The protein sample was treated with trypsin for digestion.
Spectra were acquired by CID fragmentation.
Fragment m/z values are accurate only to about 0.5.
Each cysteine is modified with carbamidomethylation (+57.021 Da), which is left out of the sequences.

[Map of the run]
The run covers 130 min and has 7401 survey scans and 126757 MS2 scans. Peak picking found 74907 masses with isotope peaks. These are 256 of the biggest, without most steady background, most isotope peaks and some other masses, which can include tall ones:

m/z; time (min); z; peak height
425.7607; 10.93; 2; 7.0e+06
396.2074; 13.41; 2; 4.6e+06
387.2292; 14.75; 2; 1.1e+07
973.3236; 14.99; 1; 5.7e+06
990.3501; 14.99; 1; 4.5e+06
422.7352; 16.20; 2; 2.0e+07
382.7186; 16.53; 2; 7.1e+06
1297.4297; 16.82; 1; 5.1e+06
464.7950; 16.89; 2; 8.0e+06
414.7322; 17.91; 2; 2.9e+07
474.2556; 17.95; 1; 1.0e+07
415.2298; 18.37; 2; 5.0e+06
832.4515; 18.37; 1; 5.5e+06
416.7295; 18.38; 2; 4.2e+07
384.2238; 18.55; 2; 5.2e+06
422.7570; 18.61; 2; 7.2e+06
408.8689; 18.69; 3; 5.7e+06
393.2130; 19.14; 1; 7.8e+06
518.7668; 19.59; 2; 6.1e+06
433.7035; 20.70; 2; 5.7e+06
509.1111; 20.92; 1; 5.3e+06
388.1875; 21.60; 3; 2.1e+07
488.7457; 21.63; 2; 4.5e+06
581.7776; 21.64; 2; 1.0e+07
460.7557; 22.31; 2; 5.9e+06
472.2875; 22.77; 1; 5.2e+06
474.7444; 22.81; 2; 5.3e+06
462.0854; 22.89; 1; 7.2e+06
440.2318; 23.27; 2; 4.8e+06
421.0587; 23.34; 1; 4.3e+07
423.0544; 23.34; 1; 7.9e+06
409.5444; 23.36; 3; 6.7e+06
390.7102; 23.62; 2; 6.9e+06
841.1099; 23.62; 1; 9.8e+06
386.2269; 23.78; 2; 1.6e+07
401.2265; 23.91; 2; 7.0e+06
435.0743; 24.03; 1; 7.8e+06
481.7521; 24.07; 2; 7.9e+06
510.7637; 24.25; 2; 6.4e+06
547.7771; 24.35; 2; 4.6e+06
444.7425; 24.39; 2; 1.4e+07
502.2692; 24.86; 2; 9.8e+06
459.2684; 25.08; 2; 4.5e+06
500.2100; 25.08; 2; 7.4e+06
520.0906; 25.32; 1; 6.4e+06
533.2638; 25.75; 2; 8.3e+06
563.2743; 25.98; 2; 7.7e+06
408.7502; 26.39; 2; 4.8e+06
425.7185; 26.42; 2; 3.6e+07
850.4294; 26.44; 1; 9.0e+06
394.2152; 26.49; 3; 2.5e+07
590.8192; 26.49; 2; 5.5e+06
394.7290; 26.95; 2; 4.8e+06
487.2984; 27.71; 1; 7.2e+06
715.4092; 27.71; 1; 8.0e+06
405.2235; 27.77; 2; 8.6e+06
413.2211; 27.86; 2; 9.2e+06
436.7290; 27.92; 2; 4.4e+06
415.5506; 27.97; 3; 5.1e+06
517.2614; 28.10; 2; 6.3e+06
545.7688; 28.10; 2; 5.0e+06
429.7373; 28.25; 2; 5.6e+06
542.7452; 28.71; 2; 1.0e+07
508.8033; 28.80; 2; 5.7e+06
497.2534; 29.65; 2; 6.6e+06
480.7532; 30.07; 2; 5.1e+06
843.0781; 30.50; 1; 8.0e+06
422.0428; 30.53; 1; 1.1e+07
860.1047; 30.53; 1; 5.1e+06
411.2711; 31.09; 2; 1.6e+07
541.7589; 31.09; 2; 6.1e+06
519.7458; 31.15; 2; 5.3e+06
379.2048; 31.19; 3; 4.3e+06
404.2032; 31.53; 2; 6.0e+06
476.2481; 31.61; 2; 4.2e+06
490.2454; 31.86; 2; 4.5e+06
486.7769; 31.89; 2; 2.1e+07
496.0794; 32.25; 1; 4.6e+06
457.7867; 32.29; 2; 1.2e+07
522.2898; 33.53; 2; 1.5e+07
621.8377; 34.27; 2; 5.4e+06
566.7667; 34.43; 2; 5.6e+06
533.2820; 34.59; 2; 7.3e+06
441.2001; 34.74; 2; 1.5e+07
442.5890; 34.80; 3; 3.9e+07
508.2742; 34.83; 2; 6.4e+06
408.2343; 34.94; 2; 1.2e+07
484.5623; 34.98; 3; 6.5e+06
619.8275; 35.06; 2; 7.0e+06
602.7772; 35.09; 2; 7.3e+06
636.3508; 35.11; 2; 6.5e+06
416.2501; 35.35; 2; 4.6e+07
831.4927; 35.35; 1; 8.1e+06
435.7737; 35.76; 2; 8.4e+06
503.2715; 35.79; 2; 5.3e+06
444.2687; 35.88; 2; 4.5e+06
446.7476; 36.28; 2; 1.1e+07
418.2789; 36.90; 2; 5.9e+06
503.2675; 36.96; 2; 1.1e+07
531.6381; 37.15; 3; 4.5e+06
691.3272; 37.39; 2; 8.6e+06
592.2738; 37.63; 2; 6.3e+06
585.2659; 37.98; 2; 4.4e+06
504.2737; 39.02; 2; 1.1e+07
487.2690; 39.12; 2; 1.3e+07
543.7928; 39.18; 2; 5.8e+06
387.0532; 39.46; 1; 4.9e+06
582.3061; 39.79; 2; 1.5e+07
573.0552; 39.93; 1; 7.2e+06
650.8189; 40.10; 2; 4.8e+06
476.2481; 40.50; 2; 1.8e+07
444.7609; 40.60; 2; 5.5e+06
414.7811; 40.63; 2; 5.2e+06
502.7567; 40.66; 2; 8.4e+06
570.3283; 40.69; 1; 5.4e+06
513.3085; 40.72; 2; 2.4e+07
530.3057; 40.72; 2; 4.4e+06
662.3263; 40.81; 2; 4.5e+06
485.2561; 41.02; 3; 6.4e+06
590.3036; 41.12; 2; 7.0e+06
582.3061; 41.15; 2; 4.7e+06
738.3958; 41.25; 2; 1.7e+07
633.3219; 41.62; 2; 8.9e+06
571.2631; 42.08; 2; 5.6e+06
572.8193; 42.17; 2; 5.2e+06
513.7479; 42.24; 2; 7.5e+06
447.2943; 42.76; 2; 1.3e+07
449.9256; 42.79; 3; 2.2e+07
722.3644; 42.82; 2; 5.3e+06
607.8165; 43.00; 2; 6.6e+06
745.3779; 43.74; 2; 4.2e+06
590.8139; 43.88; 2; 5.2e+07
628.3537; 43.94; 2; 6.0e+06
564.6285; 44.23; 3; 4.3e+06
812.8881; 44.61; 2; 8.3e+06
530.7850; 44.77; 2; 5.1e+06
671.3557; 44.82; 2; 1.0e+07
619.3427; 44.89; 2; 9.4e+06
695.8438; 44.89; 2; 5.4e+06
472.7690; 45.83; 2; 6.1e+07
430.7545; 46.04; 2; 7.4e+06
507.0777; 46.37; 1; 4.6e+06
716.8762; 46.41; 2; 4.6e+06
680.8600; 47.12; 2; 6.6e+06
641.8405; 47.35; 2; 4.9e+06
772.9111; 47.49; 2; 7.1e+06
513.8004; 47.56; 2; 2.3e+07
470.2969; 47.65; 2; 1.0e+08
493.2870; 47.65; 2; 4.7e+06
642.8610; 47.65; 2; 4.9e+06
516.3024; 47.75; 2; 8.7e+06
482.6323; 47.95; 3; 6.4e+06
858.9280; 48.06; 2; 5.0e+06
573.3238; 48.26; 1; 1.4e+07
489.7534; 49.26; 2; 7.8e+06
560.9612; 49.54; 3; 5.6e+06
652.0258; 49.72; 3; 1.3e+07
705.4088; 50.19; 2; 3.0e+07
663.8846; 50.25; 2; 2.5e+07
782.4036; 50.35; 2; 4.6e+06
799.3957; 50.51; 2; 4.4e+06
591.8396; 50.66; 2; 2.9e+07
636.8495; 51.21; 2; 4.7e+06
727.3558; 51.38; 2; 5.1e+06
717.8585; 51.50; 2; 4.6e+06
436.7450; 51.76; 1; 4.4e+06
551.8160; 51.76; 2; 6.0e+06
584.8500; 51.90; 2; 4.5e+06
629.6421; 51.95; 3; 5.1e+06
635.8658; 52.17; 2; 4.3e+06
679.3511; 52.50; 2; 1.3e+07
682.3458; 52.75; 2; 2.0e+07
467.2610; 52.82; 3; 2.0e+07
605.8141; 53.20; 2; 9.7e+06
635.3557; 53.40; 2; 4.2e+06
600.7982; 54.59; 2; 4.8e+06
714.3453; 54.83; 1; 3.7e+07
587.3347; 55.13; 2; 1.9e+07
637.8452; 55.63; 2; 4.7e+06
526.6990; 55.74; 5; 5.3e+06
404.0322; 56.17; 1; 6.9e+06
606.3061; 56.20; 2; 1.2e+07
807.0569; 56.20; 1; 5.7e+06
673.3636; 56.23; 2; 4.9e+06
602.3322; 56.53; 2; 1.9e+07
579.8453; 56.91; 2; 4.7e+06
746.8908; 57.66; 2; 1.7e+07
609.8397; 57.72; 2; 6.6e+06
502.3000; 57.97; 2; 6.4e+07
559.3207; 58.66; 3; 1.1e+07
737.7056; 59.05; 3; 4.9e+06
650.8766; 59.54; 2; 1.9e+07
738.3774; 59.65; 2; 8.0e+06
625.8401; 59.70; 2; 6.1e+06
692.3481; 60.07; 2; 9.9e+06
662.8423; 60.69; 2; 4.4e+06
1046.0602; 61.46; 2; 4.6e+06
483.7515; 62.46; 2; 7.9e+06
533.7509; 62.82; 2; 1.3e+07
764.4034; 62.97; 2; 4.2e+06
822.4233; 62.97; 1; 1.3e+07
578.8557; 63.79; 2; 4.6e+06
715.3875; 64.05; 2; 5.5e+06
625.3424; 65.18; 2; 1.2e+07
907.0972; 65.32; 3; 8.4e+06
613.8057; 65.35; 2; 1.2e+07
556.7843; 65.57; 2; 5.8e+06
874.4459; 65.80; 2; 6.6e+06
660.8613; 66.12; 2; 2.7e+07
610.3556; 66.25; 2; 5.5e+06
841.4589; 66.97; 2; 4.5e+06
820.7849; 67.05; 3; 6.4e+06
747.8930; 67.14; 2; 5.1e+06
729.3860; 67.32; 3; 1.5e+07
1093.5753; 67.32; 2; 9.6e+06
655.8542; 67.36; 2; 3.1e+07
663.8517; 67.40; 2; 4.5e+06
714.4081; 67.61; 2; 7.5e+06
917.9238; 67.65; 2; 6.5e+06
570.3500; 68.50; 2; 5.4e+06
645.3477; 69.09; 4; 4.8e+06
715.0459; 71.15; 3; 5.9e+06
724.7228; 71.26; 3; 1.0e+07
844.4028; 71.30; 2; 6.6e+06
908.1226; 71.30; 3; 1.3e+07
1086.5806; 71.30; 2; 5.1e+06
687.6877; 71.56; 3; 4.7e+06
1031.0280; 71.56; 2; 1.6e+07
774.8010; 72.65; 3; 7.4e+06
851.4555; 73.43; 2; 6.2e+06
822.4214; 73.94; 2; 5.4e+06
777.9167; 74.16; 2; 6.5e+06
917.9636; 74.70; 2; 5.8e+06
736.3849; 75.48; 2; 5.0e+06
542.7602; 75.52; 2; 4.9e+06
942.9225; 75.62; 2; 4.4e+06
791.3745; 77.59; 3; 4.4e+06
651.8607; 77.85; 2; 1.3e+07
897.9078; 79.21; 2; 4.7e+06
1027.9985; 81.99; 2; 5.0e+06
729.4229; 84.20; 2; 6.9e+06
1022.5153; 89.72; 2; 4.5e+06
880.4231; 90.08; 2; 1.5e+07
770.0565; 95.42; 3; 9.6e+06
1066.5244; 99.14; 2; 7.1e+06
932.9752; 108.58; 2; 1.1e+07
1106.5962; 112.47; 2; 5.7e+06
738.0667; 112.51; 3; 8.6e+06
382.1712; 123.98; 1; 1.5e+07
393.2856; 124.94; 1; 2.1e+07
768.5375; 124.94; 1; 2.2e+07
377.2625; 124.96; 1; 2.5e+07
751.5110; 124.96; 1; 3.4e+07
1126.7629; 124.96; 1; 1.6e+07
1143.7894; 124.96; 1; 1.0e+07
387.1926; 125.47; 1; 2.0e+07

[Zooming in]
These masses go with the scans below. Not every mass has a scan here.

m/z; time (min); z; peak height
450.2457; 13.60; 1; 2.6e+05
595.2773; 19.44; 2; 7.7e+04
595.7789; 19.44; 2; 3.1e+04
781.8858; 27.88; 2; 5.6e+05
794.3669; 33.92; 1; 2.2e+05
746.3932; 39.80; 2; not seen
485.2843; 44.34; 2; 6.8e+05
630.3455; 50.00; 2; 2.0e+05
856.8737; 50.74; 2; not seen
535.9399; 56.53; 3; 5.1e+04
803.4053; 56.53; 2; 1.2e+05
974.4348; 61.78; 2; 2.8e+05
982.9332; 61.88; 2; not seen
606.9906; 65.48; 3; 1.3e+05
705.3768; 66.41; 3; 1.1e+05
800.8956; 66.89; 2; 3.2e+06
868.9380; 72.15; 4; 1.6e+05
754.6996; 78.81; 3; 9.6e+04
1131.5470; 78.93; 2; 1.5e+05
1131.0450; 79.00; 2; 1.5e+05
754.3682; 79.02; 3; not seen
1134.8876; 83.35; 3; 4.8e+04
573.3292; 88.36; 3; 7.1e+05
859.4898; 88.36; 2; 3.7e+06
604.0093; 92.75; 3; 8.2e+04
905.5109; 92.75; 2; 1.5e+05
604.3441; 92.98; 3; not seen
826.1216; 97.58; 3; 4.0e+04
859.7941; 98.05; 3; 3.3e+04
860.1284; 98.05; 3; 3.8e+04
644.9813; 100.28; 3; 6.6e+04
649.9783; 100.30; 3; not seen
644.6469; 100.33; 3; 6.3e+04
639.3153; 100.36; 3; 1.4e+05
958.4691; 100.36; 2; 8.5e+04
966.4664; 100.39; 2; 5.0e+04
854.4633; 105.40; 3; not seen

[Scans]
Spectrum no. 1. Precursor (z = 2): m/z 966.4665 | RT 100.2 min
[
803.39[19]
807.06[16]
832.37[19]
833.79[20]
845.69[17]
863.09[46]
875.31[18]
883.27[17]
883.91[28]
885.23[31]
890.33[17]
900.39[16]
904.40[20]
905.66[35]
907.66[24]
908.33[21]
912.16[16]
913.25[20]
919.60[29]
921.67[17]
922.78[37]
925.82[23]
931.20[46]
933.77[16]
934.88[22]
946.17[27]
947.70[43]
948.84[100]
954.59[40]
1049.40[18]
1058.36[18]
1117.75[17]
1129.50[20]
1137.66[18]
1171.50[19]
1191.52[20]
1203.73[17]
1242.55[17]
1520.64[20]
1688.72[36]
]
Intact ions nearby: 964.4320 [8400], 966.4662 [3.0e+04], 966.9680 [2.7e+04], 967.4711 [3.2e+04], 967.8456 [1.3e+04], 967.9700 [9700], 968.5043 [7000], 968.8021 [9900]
Peak identities:
| m/z | ion |
|---|---|
| 1058.36 | y10 |
| 1129.50 | y11 +A |
| 1242.55 | y12 +L |
| 1520.64 | y14 +MM(ox) |
| 803.39 | b8 |
| 1688.72 | b17 |
Candidate: DPGAAMM(ox)LAELAMEAGLPK
Confidence: low
Other possibilities: DPGAAM(ox)MLAELAMEAGLPK (very low)
The peaks do not settle the modification site.

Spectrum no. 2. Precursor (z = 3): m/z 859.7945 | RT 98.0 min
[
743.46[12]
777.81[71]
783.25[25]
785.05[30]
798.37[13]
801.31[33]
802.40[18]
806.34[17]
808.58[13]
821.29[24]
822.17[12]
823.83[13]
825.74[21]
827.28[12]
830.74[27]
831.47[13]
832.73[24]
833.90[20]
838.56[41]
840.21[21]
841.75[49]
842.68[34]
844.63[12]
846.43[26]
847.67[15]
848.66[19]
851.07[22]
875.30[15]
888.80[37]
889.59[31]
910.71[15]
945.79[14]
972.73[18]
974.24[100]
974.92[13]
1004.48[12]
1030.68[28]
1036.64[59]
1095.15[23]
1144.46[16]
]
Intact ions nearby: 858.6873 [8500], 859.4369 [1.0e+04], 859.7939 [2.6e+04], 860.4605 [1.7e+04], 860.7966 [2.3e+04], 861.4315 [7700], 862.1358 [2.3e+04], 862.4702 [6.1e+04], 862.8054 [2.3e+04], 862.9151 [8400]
Peak identities:
| m/z | ion |
|---|---|
| 838.56 | y16(2+) |
| 888.80 | y17(2+) +T |
| 945.79 | y18(2+) +I |
| 974.24 | y19(2+) +G |
| 1030.68 | y20(2+) +L |
| 801.31 | b8 |
Candidate: GTVMELGITPIVTSGM(ox)VMQLLVGSK
Confidence: high
Other possibilities: GTVMELGITPIVTSGMVM(ox)QLLVGSK (very low)
The peaks do not settle the modification site.

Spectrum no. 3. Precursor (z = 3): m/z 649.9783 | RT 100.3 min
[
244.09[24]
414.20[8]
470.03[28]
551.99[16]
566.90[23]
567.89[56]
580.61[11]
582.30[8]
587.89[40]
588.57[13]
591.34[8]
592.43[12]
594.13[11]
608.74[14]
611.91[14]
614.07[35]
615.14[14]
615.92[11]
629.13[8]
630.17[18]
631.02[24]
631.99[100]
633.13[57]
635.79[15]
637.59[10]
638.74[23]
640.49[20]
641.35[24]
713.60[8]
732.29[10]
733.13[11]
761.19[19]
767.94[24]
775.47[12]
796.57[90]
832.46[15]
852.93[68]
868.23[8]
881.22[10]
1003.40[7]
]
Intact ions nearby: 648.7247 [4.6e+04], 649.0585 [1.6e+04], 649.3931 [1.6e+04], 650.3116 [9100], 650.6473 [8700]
Peak identities:
| m/z | ion |
|---|---|
| 244.09 | y2 +PK |
| 414.20 | y4 +GL |
| 614.07 | y6 +EA |
| 761.19 | y7 +M(ox) |
| 832.46 | y8 +A |
| 630.17 | y12(2+) |
| 868.23 | y17(2+) |
| 1003.40 | b10 |
| 594.13 | b12(2+) +LA |
| 732.29 | b14(2+) +M(ox)E |
| 767.94 | b15(2+) +A |
| 796.57 | b16(2+) +G |
| 852.93 | b17(2+) +L |
| 615.14 | y6 isotope |
Candidate: DPGAAMM(ox)LAELAM(ox)EAGLPK
Confidence: low
Other possibilities: DPGAAM(ox)MLAELAM(ox)EAGLPK (low)
The peaks do not settle the modification site.

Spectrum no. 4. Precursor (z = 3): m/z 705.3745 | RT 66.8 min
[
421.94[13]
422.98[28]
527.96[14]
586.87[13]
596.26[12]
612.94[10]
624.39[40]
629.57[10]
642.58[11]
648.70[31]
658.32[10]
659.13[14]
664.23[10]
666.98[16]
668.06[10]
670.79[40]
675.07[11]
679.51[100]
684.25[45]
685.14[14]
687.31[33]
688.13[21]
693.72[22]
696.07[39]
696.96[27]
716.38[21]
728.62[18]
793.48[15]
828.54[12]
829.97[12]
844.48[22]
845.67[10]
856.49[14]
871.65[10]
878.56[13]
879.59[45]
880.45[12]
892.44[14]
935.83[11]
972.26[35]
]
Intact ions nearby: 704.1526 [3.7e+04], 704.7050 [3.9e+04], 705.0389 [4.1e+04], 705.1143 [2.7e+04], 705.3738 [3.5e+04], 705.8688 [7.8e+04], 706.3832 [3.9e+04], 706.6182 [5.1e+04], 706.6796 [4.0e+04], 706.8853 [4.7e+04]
Peak identities: none made
Candidate: unknown

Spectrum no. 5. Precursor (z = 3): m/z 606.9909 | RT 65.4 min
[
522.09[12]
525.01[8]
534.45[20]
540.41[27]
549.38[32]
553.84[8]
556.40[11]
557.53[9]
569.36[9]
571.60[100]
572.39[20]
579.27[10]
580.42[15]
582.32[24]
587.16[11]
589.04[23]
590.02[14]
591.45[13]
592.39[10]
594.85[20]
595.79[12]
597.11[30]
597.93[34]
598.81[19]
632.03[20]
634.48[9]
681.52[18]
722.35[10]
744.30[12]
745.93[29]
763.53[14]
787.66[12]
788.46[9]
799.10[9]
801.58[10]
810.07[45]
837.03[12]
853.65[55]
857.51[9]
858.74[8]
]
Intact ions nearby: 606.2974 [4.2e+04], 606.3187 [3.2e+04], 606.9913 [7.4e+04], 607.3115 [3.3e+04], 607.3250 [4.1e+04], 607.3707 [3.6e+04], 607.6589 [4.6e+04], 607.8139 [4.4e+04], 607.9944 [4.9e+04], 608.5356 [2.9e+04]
Peak identities: none made
Candidate: unknown

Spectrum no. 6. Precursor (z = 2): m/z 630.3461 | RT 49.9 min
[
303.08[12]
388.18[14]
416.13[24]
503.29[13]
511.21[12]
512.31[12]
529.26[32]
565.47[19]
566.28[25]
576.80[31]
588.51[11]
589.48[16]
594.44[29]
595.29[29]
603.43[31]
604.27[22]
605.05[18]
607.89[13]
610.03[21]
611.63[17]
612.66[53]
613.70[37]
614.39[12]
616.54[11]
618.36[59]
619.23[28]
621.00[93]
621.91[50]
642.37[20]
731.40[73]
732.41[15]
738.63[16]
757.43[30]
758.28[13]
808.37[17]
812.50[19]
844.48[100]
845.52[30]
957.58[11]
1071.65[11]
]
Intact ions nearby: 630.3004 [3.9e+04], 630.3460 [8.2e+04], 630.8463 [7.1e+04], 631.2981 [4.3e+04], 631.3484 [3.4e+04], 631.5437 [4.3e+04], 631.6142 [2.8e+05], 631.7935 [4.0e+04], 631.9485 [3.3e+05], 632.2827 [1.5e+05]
Peak identities:
| m/z | ion |
|---|---|
| 503.29 | y4 |
| 618.36 | y5 +D |
| 731.40 | y6 +L |
| 844.48 | y7 +L |
| 957.58 | y8 +I |
| 1071.65 | y9 +N |
| 303.08 | b3 +STN |
| 416.13 | b4 +I |
| 529.26 | b5 +L |
| 642.37 | b6 +L |
| 757.43 | b7 +D |
| 511.21 | b5-18 |
| 388.18 | a4 |
| 614.39 | a6 |
| 621.00 | prec-18(2+) |
| 619.23 | y5 isotope |
| 732.41 | y6 isotope |
| 758.28 | b7 isotope |
| 845.52 | y7 isotope |
Candidate: STNILLDENLK
Confidence: very high

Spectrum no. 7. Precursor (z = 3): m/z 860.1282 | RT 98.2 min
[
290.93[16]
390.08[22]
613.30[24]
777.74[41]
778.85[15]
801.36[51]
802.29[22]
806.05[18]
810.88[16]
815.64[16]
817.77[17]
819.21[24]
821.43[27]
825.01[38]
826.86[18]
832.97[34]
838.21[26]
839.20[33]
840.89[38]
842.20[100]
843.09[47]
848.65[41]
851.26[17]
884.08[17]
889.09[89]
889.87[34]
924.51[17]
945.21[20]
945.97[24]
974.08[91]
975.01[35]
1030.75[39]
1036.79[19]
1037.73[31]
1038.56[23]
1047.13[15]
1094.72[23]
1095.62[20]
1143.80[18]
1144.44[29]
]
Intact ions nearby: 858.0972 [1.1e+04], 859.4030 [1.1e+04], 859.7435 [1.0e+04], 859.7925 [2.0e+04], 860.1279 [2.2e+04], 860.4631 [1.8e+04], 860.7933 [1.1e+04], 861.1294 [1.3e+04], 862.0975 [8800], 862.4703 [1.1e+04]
Peak identities:
| m/z | ion |
|---|---|
| 290.93 | y3 +GSK |
| 390.08 | y4 +V |
| 838.21 | y16(2+) |
| 889.09 | y17(2+) +T |
| 945.97 | y18(2+) +I |
| 974.08 | y19(2+) +G |
| 1030.75 | y20(2+) +L |
| 801.36 | b8 |
| 1037.73 | b20(2+) |
| 1094.72 | b21(2+) +L |
| 1144.44 | b22(2+) +V |
| 613.30 | b6-18 |
Candidate: GTVMELGITPIVTSGM(ox)VMQLLVGSK as its M+1 isotope
Confidence: moderate
Other possibilities: GTVMELGITPIVTSGMVM(ox)QLLVGSK as its M+1 isotope (very low)
The peaks do not settle the modification site.

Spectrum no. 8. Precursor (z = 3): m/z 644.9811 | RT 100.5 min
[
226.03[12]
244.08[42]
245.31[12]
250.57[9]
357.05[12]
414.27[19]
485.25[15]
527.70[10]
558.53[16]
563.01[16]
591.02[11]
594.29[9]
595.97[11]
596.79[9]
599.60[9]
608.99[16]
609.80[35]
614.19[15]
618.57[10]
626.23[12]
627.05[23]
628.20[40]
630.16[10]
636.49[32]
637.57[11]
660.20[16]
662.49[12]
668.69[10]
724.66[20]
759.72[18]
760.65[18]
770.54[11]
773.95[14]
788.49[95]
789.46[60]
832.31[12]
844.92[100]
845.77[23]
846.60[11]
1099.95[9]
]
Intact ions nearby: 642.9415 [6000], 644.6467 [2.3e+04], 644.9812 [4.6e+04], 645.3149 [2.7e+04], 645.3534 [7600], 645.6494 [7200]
Peak identities:
| m/z | ion |
|---|---|
| 244.08 | y2 +PK |
| 357.05 | y3 +L |
| 414.27 | y4 +G |
| 485.25 | y5 +A |
| 614.19 | y6 +E |
| 760.65 | y14(2+) |
| 832.31 | y16(2+) +AA |
| 594.29 | b12(2+) |
| 660.20 | b13(2+) +M |
| 724.66 | b14(2+) +E |
| 759.72 | b15(2+) +A |
| 788.49 | b16(2+) +G |
| 844.92 | b17(2+) +L |
| 226.03 | y2-18 |
Candidate: DPGAAMM(ox)LAELAMEAGLPK as its M+1 isotope
Confidence: low
Other possibilities: DPGAAM(ox)MLAELAMEAGLPK as its M+1 isotope (very low); DPGAAMMLAELAM(ox)EAGLPK as its M+1 isotope (very low)
The peaks do not settle the modification site.

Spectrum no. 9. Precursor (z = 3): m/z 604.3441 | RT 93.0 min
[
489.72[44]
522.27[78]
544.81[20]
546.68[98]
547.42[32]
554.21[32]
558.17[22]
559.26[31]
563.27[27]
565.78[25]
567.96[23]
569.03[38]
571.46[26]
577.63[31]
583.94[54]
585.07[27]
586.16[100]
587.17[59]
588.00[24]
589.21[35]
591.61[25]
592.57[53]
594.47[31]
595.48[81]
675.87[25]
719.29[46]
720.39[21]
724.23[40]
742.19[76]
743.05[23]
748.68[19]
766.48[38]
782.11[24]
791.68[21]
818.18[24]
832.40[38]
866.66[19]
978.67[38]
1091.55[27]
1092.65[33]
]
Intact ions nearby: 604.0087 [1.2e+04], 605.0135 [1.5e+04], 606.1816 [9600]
Peak identities:
| m/z | ion |
|---|---|
| 719.29 | y6 |
| 832.40 | y7 +L |
| 742.19 | y13(2+) |
| 791.68 | y14(2+) +V |
| 766.48 | b7 |
| 978.67 | b9 +VL |
| 489.72 | b9(2+) |
| 1091.55 | b10 +L |
| 546.68 | b10(2+) |
| 724.23 | b13(2+) +LNQ |
| 720.39 | y6 isotope |
Candidate: LDVPIDLVLLLNQCGK as its M+1 isotope
Confidence: low
Other possibilities: LNVPIDLTLLLNQCGK (low)
The evidence is split between these peptides.

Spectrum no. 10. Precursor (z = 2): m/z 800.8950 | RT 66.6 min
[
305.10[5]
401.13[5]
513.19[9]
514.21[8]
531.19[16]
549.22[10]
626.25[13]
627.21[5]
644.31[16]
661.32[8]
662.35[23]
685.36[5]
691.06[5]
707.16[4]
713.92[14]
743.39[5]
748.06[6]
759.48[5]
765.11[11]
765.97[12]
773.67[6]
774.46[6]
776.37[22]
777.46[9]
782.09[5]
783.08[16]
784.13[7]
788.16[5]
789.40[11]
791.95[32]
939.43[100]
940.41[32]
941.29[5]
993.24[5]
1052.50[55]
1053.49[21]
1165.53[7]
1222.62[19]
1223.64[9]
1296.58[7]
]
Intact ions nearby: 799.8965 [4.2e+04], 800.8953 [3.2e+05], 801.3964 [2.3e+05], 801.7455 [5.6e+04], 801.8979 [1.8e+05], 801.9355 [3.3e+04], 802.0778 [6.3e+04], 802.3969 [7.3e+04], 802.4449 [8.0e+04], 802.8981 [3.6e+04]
Peak identities:
| m/z | ion |
|---|---|
| 305.10 | y3 +SAK |
| 661.32 | y6 +NLE |
| 776.37 | y7 +D |
| 939.43 | y8 +Y |
| 1052.50 | y9 +I |
| 1165.53 | y10 +L |
| 1222.62 | y11 +G |
| 685.36 | y12(2+) +F |
| 713.92 | y13(2+) +G |
| 549.22 | b6 |
| 662.35 | b7 +I |
| 1296.58 | b12 |
| 531.19 | b6-18 |
| 644.31 | b7-18 or y6-17 |
| 791.95 | prec-18(2+) |
| 777.46 | y7 isotope |
| 1053.49 | y9 isotope |
| 1223.64 | y11 isotope |
Candidate: SSGFGLIYDNLESAK
Confidence: very high

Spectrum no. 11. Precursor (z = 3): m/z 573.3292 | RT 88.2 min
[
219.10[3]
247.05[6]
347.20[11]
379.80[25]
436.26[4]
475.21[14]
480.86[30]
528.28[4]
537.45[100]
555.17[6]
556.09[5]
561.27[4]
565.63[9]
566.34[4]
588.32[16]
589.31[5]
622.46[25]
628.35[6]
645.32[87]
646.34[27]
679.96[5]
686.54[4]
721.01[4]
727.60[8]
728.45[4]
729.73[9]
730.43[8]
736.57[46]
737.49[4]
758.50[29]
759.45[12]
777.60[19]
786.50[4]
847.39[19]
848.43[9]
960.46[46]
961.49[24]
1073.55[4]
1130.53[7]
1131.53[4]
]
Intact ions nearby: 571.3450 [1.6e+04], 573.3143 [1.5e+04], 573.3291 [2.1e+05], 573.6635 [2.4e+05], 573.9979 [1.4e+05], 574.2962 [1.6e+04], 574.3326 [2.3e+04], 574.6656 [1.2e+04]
Peak identities:
| m/z | ion |
|---|---|
| 347.20 | y3 +SLK |
| 588.32 | y5 +LQ |
| 645.32 | y6 +G |
| 758.50 | y7 +L |
| 379.80 | y7(2+) |
| 436.26 | y8(2+) +L |
| 679.96 | y13(2+) |
| 736.57 | y14(2+) +L |
| 247.05 | b2 +VF |
| 847.39 | b8 |
| 960.46 | b9 +L |
| 480.86 | b9(2+) |
| 1073.55 | b10 +L |
| 537.45 | b10(2+) |
| 1130.53 | b11 +G |
| 565.63 | b11(2+) |
| 686.54 | b13(2+) +LQ |
| 729.73 | b14(2+) +S |
| 786.50 | b15(2+) +L |
| 628.35 | y6-17 |
| 727.60 | y14-18(2+) |
| 528.28 | b10-18(2+) |
| 721.01 | b14-18(2+) |
| 777.60 | b15-18(2+) |
| 219.10 | a2 |
| 475.21 | y4 or b4 |
| 622.46 | y12(2+) or b12(2+) |
| 589.31 | y5 isotope |
| 646.34 | y6 isotope |
| 759.45 | y7 isotope |
| 848.43 | b8 isotope |
| 961.49 | b9 isotope |
| 1131.53 | b11 isotope |
Candidate: VFLDSGDLLLGLQSLK
Confidence: very high

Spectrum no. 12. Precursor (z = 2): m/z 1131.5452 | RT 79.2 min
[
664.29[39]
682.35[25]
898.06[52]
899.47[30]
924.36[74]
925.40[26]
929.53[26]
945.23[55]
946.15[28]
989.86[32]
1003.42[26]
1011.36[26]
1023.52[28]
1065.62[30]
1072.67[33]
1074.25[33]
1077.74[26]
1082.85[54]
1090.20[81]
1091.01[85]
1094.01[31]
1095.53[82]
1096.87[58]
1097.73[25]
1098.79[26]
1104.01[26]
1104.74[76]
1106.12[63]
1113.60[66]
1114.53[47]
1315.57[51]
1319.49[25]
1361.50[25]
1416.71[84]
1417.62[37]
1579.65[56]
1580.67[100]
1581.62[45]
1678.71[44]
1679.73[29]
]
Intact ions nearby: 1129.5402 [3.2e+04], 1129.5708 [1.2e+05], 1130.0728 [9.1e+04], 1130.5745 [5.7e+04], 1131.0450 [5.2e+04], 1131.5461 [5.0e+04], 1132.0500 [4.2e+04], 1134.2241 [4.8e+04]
Peak identities:
| m/z | ion |
|---|---|
| 924.36 | y8 |
| 1023.52 | y9 +V |
| 1315.57 | y11 +YE |
| 1416.71 | y12 +T |
| 1579.65 | y13 +Y |
| 1678.71 | y14 +V |
| 945.23 | y16(2+) +PI |
| 682.35 | b6 |
| 664.29 | b6-18 |
| 1319.49 | b11-18 |
| 925.40 | y8 isotope |
| 1417.62 | y12 isotope |
| 1679.73 | y14 isotope |
Candidate: ENEPIVYTYEVSFVESDIK as its M+1 isotope
Confidence: high

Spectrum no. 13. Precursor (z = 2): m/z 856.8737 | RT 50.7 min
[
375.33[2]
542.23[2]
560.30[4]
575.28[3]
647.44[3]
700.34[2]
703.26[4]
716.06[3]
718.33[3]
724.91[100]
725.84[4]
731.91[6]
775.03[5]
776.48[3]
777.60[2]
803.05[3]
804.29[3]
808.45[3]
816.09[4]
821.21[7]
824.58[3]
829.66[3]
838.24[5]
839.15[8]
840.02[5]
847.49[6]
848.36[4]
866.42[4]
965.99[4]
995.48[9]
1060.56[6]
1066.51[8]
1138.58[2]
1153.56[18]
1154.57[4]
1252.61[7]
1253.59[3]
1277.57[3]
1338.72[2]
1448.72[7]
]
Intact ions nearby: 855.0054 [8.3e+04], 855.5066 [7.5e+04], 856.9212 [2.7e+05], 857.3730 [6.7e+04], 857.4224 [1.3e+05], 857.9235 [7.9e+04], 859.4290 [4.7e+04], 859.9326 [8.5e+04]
Peak identities:
| m/z | ion |
|---|---|
| 776.48 | y6 |
| 1060.56 | y10 |
| 1277.57 | y12 +GC |
| 731.91 | y14(2+) +NA |
Candidate: SYNAGCGGGLMTYAYK
Confidence: high

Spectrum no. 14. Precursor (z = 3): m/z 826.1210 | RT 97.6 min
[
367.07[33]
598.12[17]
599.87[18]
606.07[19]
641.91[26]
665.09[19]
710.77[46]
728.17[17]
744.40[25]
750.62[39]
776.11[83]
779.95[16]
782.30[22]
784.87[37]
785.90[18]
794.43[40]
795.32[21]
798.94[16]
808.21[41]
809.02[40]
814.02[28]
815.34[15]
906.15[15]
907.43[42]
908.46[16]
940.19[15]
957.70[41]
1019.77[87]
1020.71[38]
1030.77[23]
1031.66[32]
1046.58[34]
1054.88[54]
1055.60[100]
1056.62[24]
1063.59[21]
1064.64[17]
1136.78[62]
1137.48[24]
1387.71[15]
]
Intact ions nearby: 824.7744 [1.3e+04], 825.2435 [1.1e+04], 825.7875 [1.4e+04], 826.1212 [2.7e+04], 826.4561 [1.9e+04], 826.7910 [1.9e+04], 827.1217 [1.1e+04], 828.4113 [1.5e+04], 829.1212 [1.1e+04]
Peak identities:
| m/z | ion |
|---|---|
| 367.07 | y3 +YGK |
| 665.09 | y6 +NIA |
| 794.43 | y7 +E |
| 907.43 | y8 +L |
| 598.12 | y11(2+) +SSI |
| 798.94 | y15(2+) |
| 782.30 | b7 |
| 1063.59 | b10 +PAL |
| 606.07 | b11(2+) +F |
| 728.17 | b14(2+) +ASS |
| 784.87 | b15(2+) +I |
| 906.15 | b17(2+) +LE |
| 1019.77 | b19(2+) +NI |
| 1054.88 | b20(2+) +A |
| 1136.78 | b21(2+) +Y |
| 776.11 | b15-18(2+) |
| 1046.58 | b10-17 or b20-18(2+) |
| 795.32 | y7 isotope |
| 908.46 | y8 isotope |
| 1064.64 | b10 isotope |
Candidate: IALVQQEPALFASSILENIAYGK as its M+1 isotope
Confidence: high

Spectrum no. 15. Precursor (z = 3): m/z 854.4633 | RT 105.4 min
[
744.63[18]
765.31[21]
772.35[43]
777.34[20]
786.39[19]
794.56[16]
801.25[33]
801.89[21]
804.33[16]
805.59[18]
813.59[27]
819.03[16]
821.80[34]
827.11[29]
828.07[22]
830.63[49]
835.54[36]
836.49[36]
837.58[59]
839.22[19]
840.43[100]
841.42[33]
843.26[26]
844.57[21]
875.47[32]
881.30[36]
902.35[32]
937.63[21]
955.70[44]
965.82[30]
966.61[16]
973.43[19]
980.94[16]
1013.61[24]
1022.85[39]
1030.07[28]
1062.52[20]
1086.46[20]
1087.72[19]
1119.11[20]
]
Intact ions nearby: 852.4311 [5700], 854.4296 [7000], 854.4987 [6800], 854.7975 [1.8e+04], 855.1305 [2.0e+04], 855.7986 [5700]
Compared with scan 2, this peptide measures about 15.99 Da lighter. Shared peaks include that scan's b8. Moved by the same mass, divided by the ion's charge: scan 2's y16(2+) to 830.63, y17(2+) to 881.30, y18(2+) to 937.63, y20(2+) to 1022.85.
Peak identities:
| m/z | ion |
|---|---|
| 875.47 | y8 |
| 830.63 | y16(2+) |
| 881.30 | y17(2+) +T |
| 937.63 | y18(2+) +I |
| 1022.85 | y20(2+) +LG |
| 801.25 | b8 |
| 902.35 | b9 +T |
| 794.56 | b16(2+) |
| 973.43 | b19(2+) +VMQ |
| 1030.07 | b20(2+) +L |
Candidate: GTVMELGITPIVTSGMVMQLLVGSK
Confidence: high

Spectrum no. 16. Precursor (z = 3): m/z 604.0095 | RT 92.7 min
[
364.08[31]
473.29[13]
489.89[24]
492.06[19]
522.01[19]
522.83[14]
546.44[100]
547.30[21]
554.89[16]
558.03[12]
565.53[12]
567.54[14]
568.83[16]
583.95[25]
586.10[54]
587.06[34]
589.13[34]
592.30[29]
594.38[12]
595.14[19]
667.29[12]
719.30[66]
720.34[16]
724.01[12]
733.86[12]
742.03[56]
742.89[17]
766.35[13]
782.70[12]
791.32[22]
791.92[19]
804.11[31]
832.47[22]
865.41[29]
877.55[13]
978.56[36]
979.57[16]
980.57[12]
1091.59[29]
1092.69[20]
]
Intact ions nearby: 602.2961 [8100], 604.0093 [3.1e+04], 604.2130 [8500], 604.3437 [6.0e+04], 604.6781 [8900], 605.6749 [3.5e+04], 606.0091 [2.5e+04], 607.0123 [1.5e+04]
Peak identities:
| m/z | ion |
|---|---|
| 364.08 | y3 +CGK |
| 492.06 | y4 +Q |
| 719.30 | y6 +LN |
| 473.29 | y8(2+) +LL |
| 742.03 | y13(2+) |
| 791.32 | y14(2+) +V |
| 766.35 | b7 |
| 865.41 | b8 +V |
| 978.56 | b9 +L |
| 489.89 | b9(2+) |
| 1091.59 | b10 +L |
| 546.44 | b10(2+) |
| 724.01 | b13(2+) +LNQ |
| 804.11 | b14(2+) +C |
| 589.13 | y5-17 |
| 832.47 | b15(2+) or y7 |
| 720.34 | y6 isotope |
| 979.57 | b9 isotope |
| 1092.69 | b10 isotope |
Candidate: LDVPIDLVLLLNQCGK
Confidence: very high

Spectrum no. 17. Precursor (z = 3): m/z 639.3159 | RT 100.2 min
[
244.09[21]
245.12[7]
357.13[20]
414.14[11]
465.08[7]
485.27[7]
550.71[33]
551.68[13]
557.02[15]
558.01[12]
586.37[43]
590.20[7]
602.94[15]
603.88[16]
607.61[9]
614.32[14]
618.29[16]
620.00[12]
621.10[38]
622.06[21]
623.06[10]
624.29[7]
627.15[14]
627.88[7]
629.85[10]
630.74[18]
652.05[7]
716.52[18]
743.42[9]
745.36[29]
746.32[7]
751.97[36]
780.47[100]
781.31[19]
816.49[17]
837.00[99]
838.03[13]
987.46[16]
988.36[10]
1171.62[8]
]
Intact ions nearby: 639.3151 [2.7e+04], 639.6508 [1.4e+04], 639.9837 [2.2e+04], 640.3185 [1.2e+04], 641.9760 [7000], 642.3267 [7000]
Peak identities:
| m/z | ion |
|---|---|
| 244.09 | y2 +PK |
| 357.13 | y3 +L |
| 414.14 | y4 +G |
| 485.27 | y5 +A |
| 614.32 | y6 +E |
| 745.36 | y7 +M |
| 816.49 | y8 +A |
| 465.08 | y9(2+) +L |
| 987.46 | b10 |
| 550.71 | b11(2+) +L |
| 1171.62 | b12 +A |
| 586.37 | b12(2+) |
| 652.05 | b13(2+) +M |
| 716.52 | b14(2+) +E |
| 751.97 | b15(2+) +A |
| 780.47 | b16(2+) +G |
| 837.00 | b17(2+) +L |
| 746.32 | y7 isotope |
| 988.36 | b10 isotope |
Candidate: DPGAAMMLAELAMEAGLPK
Confidence: very high

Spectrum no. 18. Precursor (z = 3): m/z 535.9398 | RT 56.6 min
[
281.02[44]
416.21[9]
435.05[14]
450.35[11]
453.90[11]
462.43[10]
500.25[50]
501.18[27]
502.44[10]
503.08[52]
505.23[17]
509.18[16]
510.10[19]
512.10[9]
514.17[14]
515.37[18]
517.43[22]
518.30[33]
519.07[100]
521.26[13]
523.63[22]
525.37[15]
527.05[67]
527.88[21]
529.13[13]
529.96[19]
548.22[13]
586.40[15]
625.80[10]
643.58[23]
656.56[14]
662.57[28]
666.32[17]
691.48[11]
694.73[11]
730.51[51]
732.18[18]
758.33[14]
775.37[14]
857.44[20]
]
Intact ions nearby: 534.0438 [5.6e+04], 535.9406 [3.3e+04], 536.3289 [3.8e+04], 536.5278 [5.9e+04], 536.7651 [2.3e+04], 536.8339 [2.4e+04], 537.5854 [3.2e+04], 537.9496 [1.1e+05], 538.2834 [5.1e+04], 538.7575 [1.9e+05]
Peak identities:
| m/z | ion |
|---|---|
| 435.05 | y4 |
| 548.22 | y5 +I |
| 775.37 | y7 +NL |
| 732.18 | b7 |
| 416.21 | b8(2+) +V |
| 586.40 | b11(2+) +NLI |
| 666.32 | b12(2+) or y13(2+) |
Candidate: FQAQADAVNLICGAK
Confidence: high

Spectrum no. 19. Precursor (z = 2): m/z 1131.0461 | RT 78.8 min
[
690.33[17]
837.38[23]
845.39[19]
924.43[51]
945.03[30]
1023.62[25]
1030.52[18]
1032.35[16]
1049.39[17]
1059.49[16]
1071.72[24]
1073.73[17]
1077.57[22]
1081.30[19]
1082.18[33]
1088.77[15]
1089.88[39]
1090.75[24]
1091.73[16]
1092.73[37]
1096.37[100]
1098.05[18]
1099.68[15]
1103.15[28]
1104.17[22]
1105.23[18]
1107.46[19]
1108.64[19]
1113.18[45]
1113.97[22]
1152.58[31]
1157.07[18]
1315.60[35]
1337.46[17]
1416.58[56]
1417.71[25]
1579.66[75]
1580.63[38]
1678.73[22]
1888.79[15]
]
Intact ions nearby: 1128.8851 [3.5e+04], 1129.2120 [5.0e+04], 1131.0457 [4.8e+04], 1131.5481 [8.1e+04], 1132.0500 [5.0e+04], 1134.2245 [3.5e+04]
Peak identities:
| m/z | ion |
|---|---|
| 690.33 | y6 |
| 837.38 | y7 +F |
| 924.43 | y8 +S |
| 1023.62 | y9 +V |
| 1152.58 | y10 +E |
| 1315.60 | y11 +Y |
| 1416.58 | y12 +T |
| 1579.66 | y13 +Y |
| 1678.73 | y14 +V |
| 1888.79 | y16 +PI |
| 945.03 | y16(2+) |
| 845.39 | b7 |
| 1337.46 | b11 |
| 1417.71 | y12 isotope |
| 1580.63 | y13 isotope |
Candidate: ENEPIVYTYEVSFVESDIK
Confidence: very high

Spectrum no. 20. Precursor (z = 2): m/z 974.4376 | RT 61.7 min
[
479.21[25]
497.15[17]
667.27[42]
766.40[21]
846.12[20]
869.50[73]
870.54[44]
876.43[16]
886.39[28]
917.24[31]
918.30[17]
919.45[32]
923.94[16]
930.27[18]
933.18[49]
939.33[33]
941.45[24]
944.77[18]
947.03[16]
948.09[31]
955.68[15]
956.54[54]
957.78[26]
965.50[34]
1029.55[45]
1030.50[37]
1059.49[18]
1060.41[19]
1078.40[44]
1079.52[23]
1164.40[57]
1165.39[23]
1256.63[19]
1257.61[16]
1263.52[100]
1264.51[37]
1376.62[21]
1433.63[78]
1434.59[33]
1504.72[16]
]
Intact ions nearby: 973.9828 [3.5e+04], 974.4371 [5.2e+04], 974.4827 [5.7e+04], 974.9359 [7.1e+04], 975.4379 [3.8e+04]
Peak identities:
| m/z | ion |
|---|---|
| 886.39 | y7 |
| 1164.40 | y9 +DY |
| 1263.52 | y10 +V |
| 1376.62 | y11 +I |
| 1433.63 | y12 +G |
| 497.15 | b6-18 |
| 667.27 | b8-18 |
| 766.40 | b9-18 |
| 965.50 | prec-18(2+) |
| 1165.39 | y9 isotope |
| 1264.51 | y10 isotope |
| 1434.59 | y12 isotope |
Candidate: EGGGTIGIVDYTNYDDMK
Confidence: low
Other possibilities: EGGGTLGIVDYTNYDDMK (very low)
Leucine and isoleucine cannot be told apart here.

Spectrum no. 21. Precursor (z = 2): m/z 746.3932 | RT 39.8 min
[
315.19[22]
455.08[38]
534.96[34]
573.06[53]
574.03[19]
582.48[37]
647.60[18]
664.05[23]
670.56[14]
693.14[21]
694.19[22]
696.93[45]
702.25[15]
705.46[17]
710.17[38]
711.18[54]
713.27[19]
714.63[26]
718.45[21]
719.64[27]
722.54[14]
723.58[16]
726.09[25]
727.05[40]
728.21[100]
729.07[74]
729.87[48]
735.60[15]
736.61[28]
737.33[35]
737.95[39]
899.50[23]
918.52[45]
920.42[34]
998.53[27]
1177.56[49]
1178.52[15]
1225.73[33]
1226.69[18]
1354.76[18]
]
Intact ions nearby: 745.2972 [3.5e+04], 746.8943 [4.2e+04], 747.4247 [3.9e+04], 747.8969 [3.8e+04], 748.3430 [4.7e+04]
Peak identities:
| m/z | ion |
|---|---|
| 315.19 | y3 +PAK |
| 899.50 | y9 |
| 998.53 | y10 +V |
| 1225.73 | y12 +NL |
| 1354.76 | y13 +E |
| 722.54 | b6 |
| 1177.56 | b11 |
| 705.46 | b6-17 |
| 694.19 | a6 |
| 737.33 | prec-18(2+) |
| 1178.52 | b11 isotope |
| 1226.69 | y12 isotope |
Candidate: HENLVEAGVIDPAK
Confidence: high

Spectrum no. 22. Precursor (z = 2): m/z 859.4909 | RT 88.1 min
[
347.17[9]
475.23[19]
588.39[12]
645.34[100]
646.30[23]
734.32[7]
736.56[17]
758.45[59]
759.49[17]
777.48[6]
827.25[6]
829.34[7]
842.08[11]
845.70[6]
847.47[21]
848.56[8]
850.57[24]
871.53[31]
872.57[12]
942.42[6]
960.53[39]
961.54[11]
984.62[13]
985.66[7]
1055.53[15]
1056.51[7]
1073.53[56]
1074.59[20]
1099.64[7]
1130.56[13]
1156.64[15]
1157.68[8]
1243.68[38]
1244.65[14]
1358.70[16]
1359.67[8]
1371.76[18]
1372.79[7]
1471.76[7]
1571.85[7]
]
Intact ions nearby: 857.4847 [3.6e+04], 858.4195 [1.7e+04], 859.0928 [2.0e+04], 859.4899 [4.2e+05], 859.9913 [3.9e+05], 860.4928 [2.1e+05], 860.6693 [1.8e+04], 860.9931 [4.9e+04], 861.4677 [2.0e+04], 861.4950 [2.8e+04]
Same neutral mass as scan 11, at another charge and at about the same time. The peaks in common include scan 11's b9, b10, b11, y3, y5, y6, y7 and y14(2+).
Peak identities:
| m/z | ion |
|---|---|
| 347.17 | y3 +SLK |
| 588.39 | y5 +LQ |
| 645.34 | y6 +G |
| 758.45 | y7 +L |
| 871.53 | y8 +L |
| 984.62 | y9 +L |
| 1099.64 | y10 +D |
| 1156.64 | y11 +G |
| 1243.68 | y12 +S |
| 1358.70 | y13 +D |
| 1471.76 | y14 +L |
| 736.56 | y14(2+) |
| 734.32 | b7 |
| 847.47 | b8 +L |
| 960.53 | b9 +L |
| 1073.53 | b10 +L |
| 1130.56 | b11 +G |
| 1371.76 | b13 +LQ |
| 1571.85 | b15 +SL |
| 829.34 | b8-18 |
| 942.42 | b9-18 |
| 1055.53 | b10-18 |
| 475.23 | y4 or b4 |
| 850.57 | prec-18(2+) |
| 646.30 | y6 isotope |
| 759.49 | y7 isotope |
| 848.56 | b8 isotope |
| 872.57 | y8 isotope |
| 961.54 | b9 isotope |
| 985.66 | y9 isotope |
| 1056.51 | b10-18 isotope |
| 1074.59 | b10 isotope |
| 1157.68 | y11 isotope |
| 1244.65 | y12 isotope |
| 1359.67 | y13 isotope |
| 1372.79 | b13 isotope |
Candidate: VFLDSGDLLLGLQSLK
Confidence: very high

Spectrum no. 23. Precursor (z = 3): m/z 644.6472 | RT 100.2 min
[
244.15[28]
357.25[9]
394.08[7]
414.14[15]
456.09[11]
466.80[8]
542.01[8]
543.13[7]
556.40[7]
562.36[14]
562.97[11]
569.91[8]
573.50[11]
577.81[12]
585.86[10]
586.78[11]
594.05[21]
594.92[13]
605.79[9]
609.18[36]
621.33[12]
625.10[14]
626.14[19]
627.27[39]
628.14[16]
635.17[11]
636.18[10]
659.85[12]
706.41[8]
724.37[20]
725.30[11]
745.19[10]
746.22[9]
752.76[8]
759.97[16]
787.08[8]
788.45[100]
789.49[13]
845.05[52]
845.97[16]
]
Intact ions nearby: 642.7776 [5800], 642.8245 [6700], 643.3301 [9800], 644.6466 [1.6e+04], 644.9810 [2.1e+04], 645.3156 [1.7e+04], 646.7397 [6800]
Peak identities:
| m/z | ion |
|---|---|
| 244.15 | y2 +PK |
| 357.25 | y3 +L |
| 414.14 | y4 +G |
| 659.85 | b13(2+) |
| 724.37 | b14(2+) +E |
| 759.97 | b15(2+) +A |
| 788.45 | b16(2+) +G |
| 845.05 | b17(2+) +L |
| 556.40 | y11-18(2+) |
| 394.08 | b5-18 |
Candidate: DPGAAMM(ox)LAELAMEAGLPK
Confidence: low
Other possibilities: DPGAAMMLAELAM(ox)EAGLPK (very low); DPGAAM(ox)MLAELAMEAGLPK (very low)
The peaks do not settle the modification site.

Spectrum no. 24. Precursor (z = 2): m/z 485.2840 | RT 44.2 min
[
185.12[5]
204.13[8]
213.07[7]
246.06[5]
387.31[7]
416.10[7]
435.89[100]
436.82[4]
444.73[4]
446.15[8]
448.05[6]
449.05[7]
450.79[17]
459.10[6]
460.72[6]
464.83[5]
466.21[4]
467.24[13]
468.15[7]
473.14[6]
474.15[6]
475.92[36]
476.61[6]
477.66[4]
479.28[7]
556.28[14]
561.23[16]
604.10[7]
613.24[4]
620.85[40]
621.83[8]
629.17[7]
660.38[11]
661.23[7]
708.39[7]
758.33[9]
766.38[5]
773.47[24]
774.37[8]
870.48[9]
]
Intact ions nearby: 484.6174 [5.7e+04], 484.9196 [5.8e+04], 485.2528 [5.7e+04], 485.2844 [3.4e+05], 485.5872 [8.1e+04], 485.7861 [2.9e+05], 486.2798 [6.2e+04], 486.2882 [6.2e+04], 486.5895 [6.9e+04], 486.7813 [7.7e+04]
Peak identities:
| m/z | ion |
|---|---|
| 204.13 | y2 +GK |
| 561.23 | y5 +DLE |
| 660.38 | y6 +V |
| 773.47 | y7 +I |
| 387.31 | y7(2+) |
| 870.48 | y8 +P |
| 435.89 | y8(2+) |
| 766.38 | b7 |
| 475.92 | prec-18(2+) |
| 774.37 | y7 isotope |
Candidate: VPIVDLEGK
Confidence: very high

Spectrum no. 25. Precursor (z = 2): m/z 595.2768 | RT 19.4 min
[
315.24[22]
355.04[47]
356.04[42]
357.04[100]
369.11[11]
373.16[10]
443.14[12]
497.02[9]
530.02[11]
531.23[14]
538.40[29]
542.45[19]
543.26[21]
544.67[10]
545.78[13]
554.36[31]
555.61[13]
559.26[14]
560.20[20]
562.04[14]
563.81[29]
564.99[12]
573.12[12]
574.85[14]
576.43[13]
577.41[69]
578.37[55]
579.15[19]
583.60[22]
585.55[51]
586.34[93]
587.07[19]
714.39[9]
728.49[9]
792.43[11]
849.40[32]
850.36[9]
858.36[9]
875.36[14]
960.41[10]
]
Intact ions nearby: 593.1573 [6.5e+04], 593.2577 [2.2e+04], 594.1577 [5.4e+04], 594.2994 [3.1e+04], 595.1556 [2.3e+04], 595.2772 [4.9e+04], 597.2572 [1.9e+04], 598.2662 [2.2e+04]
Peak identities:
| m/z | ion |
|---|---|
| 315.24 | y3 +PAK |
| 443.14 | y4 +Q |
| 792.43 | y7 +GEY |
| 849.40 | y8 +G |
| 538.40 | y10(2+) +PE |
| 875.36 | b8 |
| 960.41 | y9-18 |
| 858.36 | b8-17 |
| 586.34 | prec-18(2+) |
| 850.36 | y8 isotope |
Candidate: NPEGGEYQPAK
Confidence: high

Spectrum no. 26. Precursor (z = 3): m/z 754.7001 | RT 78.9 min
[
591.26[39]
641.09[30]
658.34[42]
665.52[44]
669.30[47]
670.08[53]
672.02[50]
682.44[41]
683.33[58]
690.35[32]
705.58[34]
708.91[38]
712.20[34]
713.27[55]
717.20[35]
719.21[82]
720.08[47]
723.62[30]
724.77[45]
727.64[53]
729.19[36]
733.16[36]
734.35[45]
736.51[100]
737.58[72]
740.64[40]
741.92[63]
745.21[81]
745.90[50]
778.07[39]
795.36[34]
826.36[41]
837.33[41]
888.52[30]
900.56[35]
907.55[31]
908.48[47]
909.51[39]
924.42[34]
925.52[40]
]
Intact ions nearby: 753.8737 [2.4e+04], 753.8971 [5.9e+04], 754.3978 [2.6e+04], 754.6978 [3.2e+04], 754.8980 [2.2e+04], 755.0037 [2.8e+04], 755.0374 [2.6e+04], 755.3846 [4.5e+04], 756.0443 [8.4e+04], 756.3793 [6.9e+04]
Peak identities:
| m/z | ion |
|---|---|
| 591.26 | y5 |
| 690.35 | y6 +V |
| 837.33 | y7 +F |
| 924.42 | y8 +S |
| 658.34 | y11(2+) +YEV |
| 708.91 | y12(2+) +T |
| 682.44 | b6 |
| 669.30 | b11(2+) |
| 900.56 | b15(2+) |
Candidate: ENEPIVYTYEVSFVESDIK as its M+1 isotope
Confidence: high

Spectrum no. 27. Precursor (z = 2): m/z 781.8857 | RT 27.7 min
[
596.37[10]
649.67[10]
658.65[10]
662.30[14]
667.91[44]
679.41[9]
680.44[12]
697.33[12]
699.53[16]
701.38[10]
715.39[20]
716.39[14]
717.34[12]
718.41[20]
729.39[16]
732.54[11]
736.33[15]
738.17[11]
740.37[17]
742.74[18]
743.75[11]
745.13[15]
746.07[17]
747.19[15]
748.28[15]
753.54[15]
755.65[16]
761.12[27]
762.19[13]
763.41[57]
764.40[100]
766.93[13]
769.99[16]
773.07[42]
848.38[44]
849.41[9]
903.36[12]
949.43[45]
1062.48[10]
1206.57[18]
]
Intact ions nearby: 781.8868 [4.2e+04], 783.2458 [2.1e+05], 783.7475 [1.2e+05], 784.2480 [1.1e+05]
Peak identities:
| m/z | ion |
|---|---|
| 662.30 | y6 |
| 848.38 | y8 +GE |
| 949.43 | y9 +T |
| 1062.48 | y10 +L |
| 1206.57 | y12 +GS |
| 667.91 | y13(2+) +Q |
| 732.54 | y14(2+) +E |
| 715.39 | b7 |
| 596.37 | b6-18 |
| 697.33 | b7-18 |
| 773.07 | prec-18(2+) |
| 849.41 | y8 isotope |
Candidate: VEQGSLTGETNSVNK
Confidence: very high

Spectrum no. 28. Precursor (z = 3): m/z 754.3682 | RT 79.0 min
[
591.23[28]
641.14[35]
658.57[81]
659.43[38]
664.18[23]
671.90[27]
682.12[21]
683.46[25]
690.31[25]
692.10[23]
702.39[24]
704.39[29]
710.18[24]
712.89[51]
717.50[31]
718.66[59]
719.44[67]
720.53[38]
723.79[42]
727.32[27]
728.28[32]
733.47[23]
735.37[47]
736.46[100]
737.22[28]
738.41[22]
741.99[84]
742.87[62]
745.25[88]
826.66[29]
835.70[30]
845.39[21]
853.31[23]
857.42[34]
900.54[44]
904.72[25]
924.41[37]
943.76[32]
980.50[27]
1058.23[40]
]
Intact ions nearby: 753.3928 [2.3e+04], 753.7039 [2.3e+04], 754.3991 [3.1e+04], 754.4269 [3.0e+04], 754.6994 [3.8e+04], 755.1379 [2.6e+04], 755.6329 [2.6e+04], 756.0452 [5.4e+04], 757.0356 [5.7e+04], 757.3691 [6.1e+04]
Same neutral mass as scan 19, at another charge and at about the same time. Recurring here: scan 19's b7, y6 and y8.
Peak identities:
| m/z | ion |
|---|---|
| 591.23 | y5 |
| 690.31 | y6 +V |
| 924.41 | y8 +SF |
| 658.57 | y11(2+) +YEV |
| 845.39 | b7 |
| 712.89 | b12(2+) |
| 900.54 | b15(2+) +FVE |
| 1058.23 | b18(2+) +SDI |
Candidate: ENEPIVYTYEVSFVESDIK
Confidence: high

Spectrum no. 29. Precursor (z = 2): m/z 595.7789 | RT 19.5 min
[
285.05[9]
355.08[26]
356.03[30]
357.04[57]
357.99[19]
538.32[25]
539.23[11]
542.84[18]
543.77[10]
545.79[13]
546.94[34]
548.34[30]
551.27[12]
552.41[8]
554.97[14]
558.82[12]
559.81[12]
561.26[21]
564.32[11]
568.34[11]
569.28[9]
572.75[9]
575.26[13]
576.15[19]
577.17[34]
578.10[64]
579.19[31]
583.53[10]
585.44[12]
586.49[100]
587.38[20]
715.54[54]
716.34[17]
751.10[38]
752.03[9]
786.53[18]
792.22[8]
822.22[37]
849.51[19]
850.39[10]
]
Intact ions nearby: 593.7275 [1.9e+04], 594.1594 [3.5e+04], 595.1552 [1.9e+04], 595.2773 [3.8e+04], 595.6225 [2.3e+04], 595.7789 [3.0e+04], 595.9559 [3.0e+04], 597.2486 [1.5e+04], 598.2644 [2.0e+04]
Peak identities:
| m/z | ion |
|---|---|
| 792.22 | y7 |
| 849.51 | y8 +G |
| 538.32 | y10(2+) +PE |
| 586.49 | prec-18(2+) |
| 850.39 | y8 isotope |
Candidate: NPEGGEYQPAK as its M+1 isotope
Confidence: low

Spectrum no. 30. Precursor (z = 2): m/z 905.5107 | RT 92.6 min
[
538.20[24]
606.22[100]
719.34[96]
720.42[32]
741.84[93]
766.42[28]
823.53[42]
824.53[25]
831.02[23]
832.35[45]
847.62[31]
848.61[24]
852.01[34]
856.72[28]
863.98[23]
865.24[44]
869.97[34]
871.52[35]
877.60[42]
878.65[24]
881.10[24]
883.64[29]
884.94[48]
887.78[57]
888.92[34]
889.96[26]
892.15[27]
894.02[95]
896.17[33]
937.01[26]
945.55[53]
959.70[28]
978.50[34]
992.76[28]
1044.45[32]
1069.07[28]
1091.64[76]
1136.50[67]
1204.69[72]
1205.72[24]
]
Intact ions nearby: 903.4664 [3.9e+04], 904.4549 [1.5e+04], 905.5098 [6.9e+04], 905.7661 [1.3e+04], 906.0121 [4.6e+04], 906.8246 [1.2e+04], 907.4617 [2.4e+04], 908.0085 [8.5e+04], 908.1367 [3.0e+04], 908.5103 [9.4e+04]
Same neutral mass as scan 16, in a different charge state and at about the same time. The peaks in common include scan 16's b7, b9, b10, y6 and y13(2+).
Peak identities:
| m/z | ion |
|---|---|
| 606.22 | y5 |
| 719.34 | y6 +L |
| 832.35 | y7 +L |
| 945.55 | y8 +L |
| 1044.45 | y9 +V |
| 741.84 | y13(2+) |
| 538.20 | b5 |
| 766.42 | b7 +DL |
| 978.50 | b9 +VL |
| 1091.64 | b10 +L |
| 1204.69 | b11 +L |
| 896.17 | prec-18(2+) |
| 720.42 | y6 isotope |
| 1205.72 | b11 isotope |
Candidate: LDVPIDLVLLLNQCGK
Confidence: very high

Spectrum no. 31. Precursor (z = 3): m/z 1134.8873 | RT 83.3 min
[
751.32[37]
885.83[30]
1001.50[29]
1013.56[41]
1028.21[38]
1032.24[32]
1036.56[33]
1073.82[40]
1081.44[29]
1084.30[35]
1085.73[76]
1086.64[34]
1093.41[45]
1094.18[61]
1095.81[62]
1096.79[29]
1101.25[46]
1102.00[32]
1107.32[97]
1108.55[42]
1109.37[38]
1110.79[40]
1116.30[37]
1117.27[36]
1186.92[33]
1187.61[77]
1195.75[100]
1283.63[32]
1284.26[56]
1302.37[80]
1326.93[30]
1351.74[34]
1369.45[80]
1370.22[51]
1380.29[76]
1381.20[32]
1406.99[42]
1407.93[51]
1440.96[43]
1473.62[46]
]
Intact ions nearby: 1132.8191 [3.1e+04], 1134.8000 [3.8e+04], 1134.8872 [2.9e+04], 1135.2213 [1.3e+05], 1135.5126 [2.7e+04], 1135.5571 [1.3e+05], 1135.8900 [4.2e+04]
Peak identities:
| m/z | ion |
|---|---|
| 751.32 | y6 |
| 1036.56 | y9 +TAL |
| 885.83 | y16(2+) |
| 1001.50 | y19(2+) +SGS |
| 1195.75 | y22(2+) +QPY |
| 1302.37 | y24(2+) +NV |
| 1351.74 | y25(2+) +V |
| 1380.29 | y26(2+) +G |
| 1473.62 | y27(2+) +W |
| 1013.56 | b10 |
| 1326.93 | b26(2+) |
Candidate: LDAASWGVNVQPYSGSPANFAAYTALLNPHDR
Confidence: high

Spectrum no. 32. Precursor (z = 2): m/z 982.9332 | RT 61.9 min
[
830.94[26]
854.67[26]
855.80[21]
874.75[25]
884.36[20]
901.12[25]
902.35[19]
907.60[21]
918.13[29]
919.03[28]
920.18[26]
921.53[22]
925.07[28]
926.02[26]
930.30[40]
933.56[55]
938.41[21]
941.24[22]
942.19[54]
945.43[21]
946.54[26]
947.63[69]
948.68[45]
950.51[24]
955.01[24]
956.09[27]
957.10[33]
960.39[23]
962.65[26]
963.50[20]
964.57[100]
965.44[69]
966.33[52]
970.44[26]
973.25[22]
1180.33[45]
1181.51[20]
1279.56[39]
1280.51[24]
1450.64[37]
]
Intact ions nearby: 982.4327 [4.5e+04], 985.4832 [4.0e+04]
Peak identities:
| m/z | ion |
|---|---|
| 1180.33 | y9 |
| 1279.56 | y10 +V |
| 918.13 | y17(2+) |
| 884.36 | y7-18 |
| 973.25 | prec-18(2+) |
| 1181.51 | y9 isotope |
| 1280.51 | y10 isotope |
Candidate: EGGGTIGIVDYTNYDDM(ox)K as its M+1 isotope
Confidence: very low
Other possibilities: EGGGTLGIVDYTNYDDM(ox)K as its M+1 isotope (very low)
Leucine and isoleucine cannot be told apart here.

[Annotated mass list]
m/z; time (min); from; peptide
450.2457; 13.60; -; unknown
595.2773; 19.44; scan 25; NPEGGEYQPAK
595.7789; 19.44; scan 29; NPEGGEYQPAK as its M+1 isotope (uncertain)
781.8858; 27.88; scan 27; VEQGSLTGETNSVNK
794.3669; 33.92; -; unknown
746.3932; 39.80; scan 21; HENLVEAGVIDPAK
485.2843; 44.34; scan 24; VPIVDLEGK
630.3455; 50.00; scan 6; STNILLDENLK
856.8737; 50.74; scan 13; SYNAGCGGGLMTYAYK
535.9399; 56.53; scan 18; FQAQADAVNLICGAK
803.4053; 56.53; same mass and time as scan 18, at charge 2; FQAQADAVNLICGAK
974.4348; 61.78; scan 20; EGGGTIGIVDYTNYDDMK (I or L uncertain)
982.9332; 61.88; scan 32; EGGGTIGIVDYTNYDDM(ox)K as its M+1 isotope (only a guess)
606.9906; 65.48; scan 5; unknown
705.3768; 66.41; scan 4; unknown
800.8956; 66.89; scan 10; SSGFGLIYDNLESAK
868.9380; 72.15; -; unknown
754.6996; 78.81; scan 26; ENEPIVYTYEVSFVESDIK as its M+1 isotope
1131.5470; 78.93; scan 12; ENEPIVYTYEVSFVESDIK as its M+1 isotope
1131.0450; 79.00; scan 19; ENEPIVYTYEVSFVESDIK
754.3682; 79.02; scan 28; ENEPIVYTYEVSFVESDIK
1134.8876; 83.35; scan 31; LDAASWGVNVQPYSGSPANFAAYTALLNPHDR
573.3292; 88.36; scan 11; VFLDSGDLLLGLQSLK
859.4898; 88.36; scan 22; VFLDSGDLLLGLQSLK
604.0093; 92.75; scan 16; LDVPIDLVLLLNQCGK
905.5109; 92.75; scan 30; LDVPIDLVLLLNQCGK
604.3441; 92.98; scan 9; LDVPIDLVLLLNQCGK as its M+1 isotope (only a guess)
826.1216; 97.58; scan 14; IALVQQEPALFASSILENIAYGK as its M+1 isotope
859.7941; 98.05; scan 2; GTVMELGITPIVTSGM(ox)VMQLLVGSK (site uncertain)
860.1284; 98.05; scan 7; GTVMELGITPIVTSGM(ox)VMQLLVGSK as its M+1 isotope (site uncertain)
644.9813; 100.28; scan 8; DPGAAMM(ox)LAELAMEAGLPK as its M+1 isotope (site uncertain)
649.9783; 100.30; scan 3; DPGAAMM(ox)LAELAM(ox)EAGLPK (site uncertain)
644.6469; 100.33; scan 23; DPGAAMM(ox)LAELAMEAGLPK (site uncertain)
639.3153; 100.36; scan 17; DPGAAMMLAELAMEAGLPK
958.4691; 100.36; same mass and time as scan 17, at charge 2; DPGAAMMLAELAMEAGLPK
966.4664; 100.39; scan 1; DPGAAMM(ox)LAELAMEAGLPK (site uncertain)
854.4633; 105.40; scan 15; GTVMELGITPIVTSGMVMQLLVGSK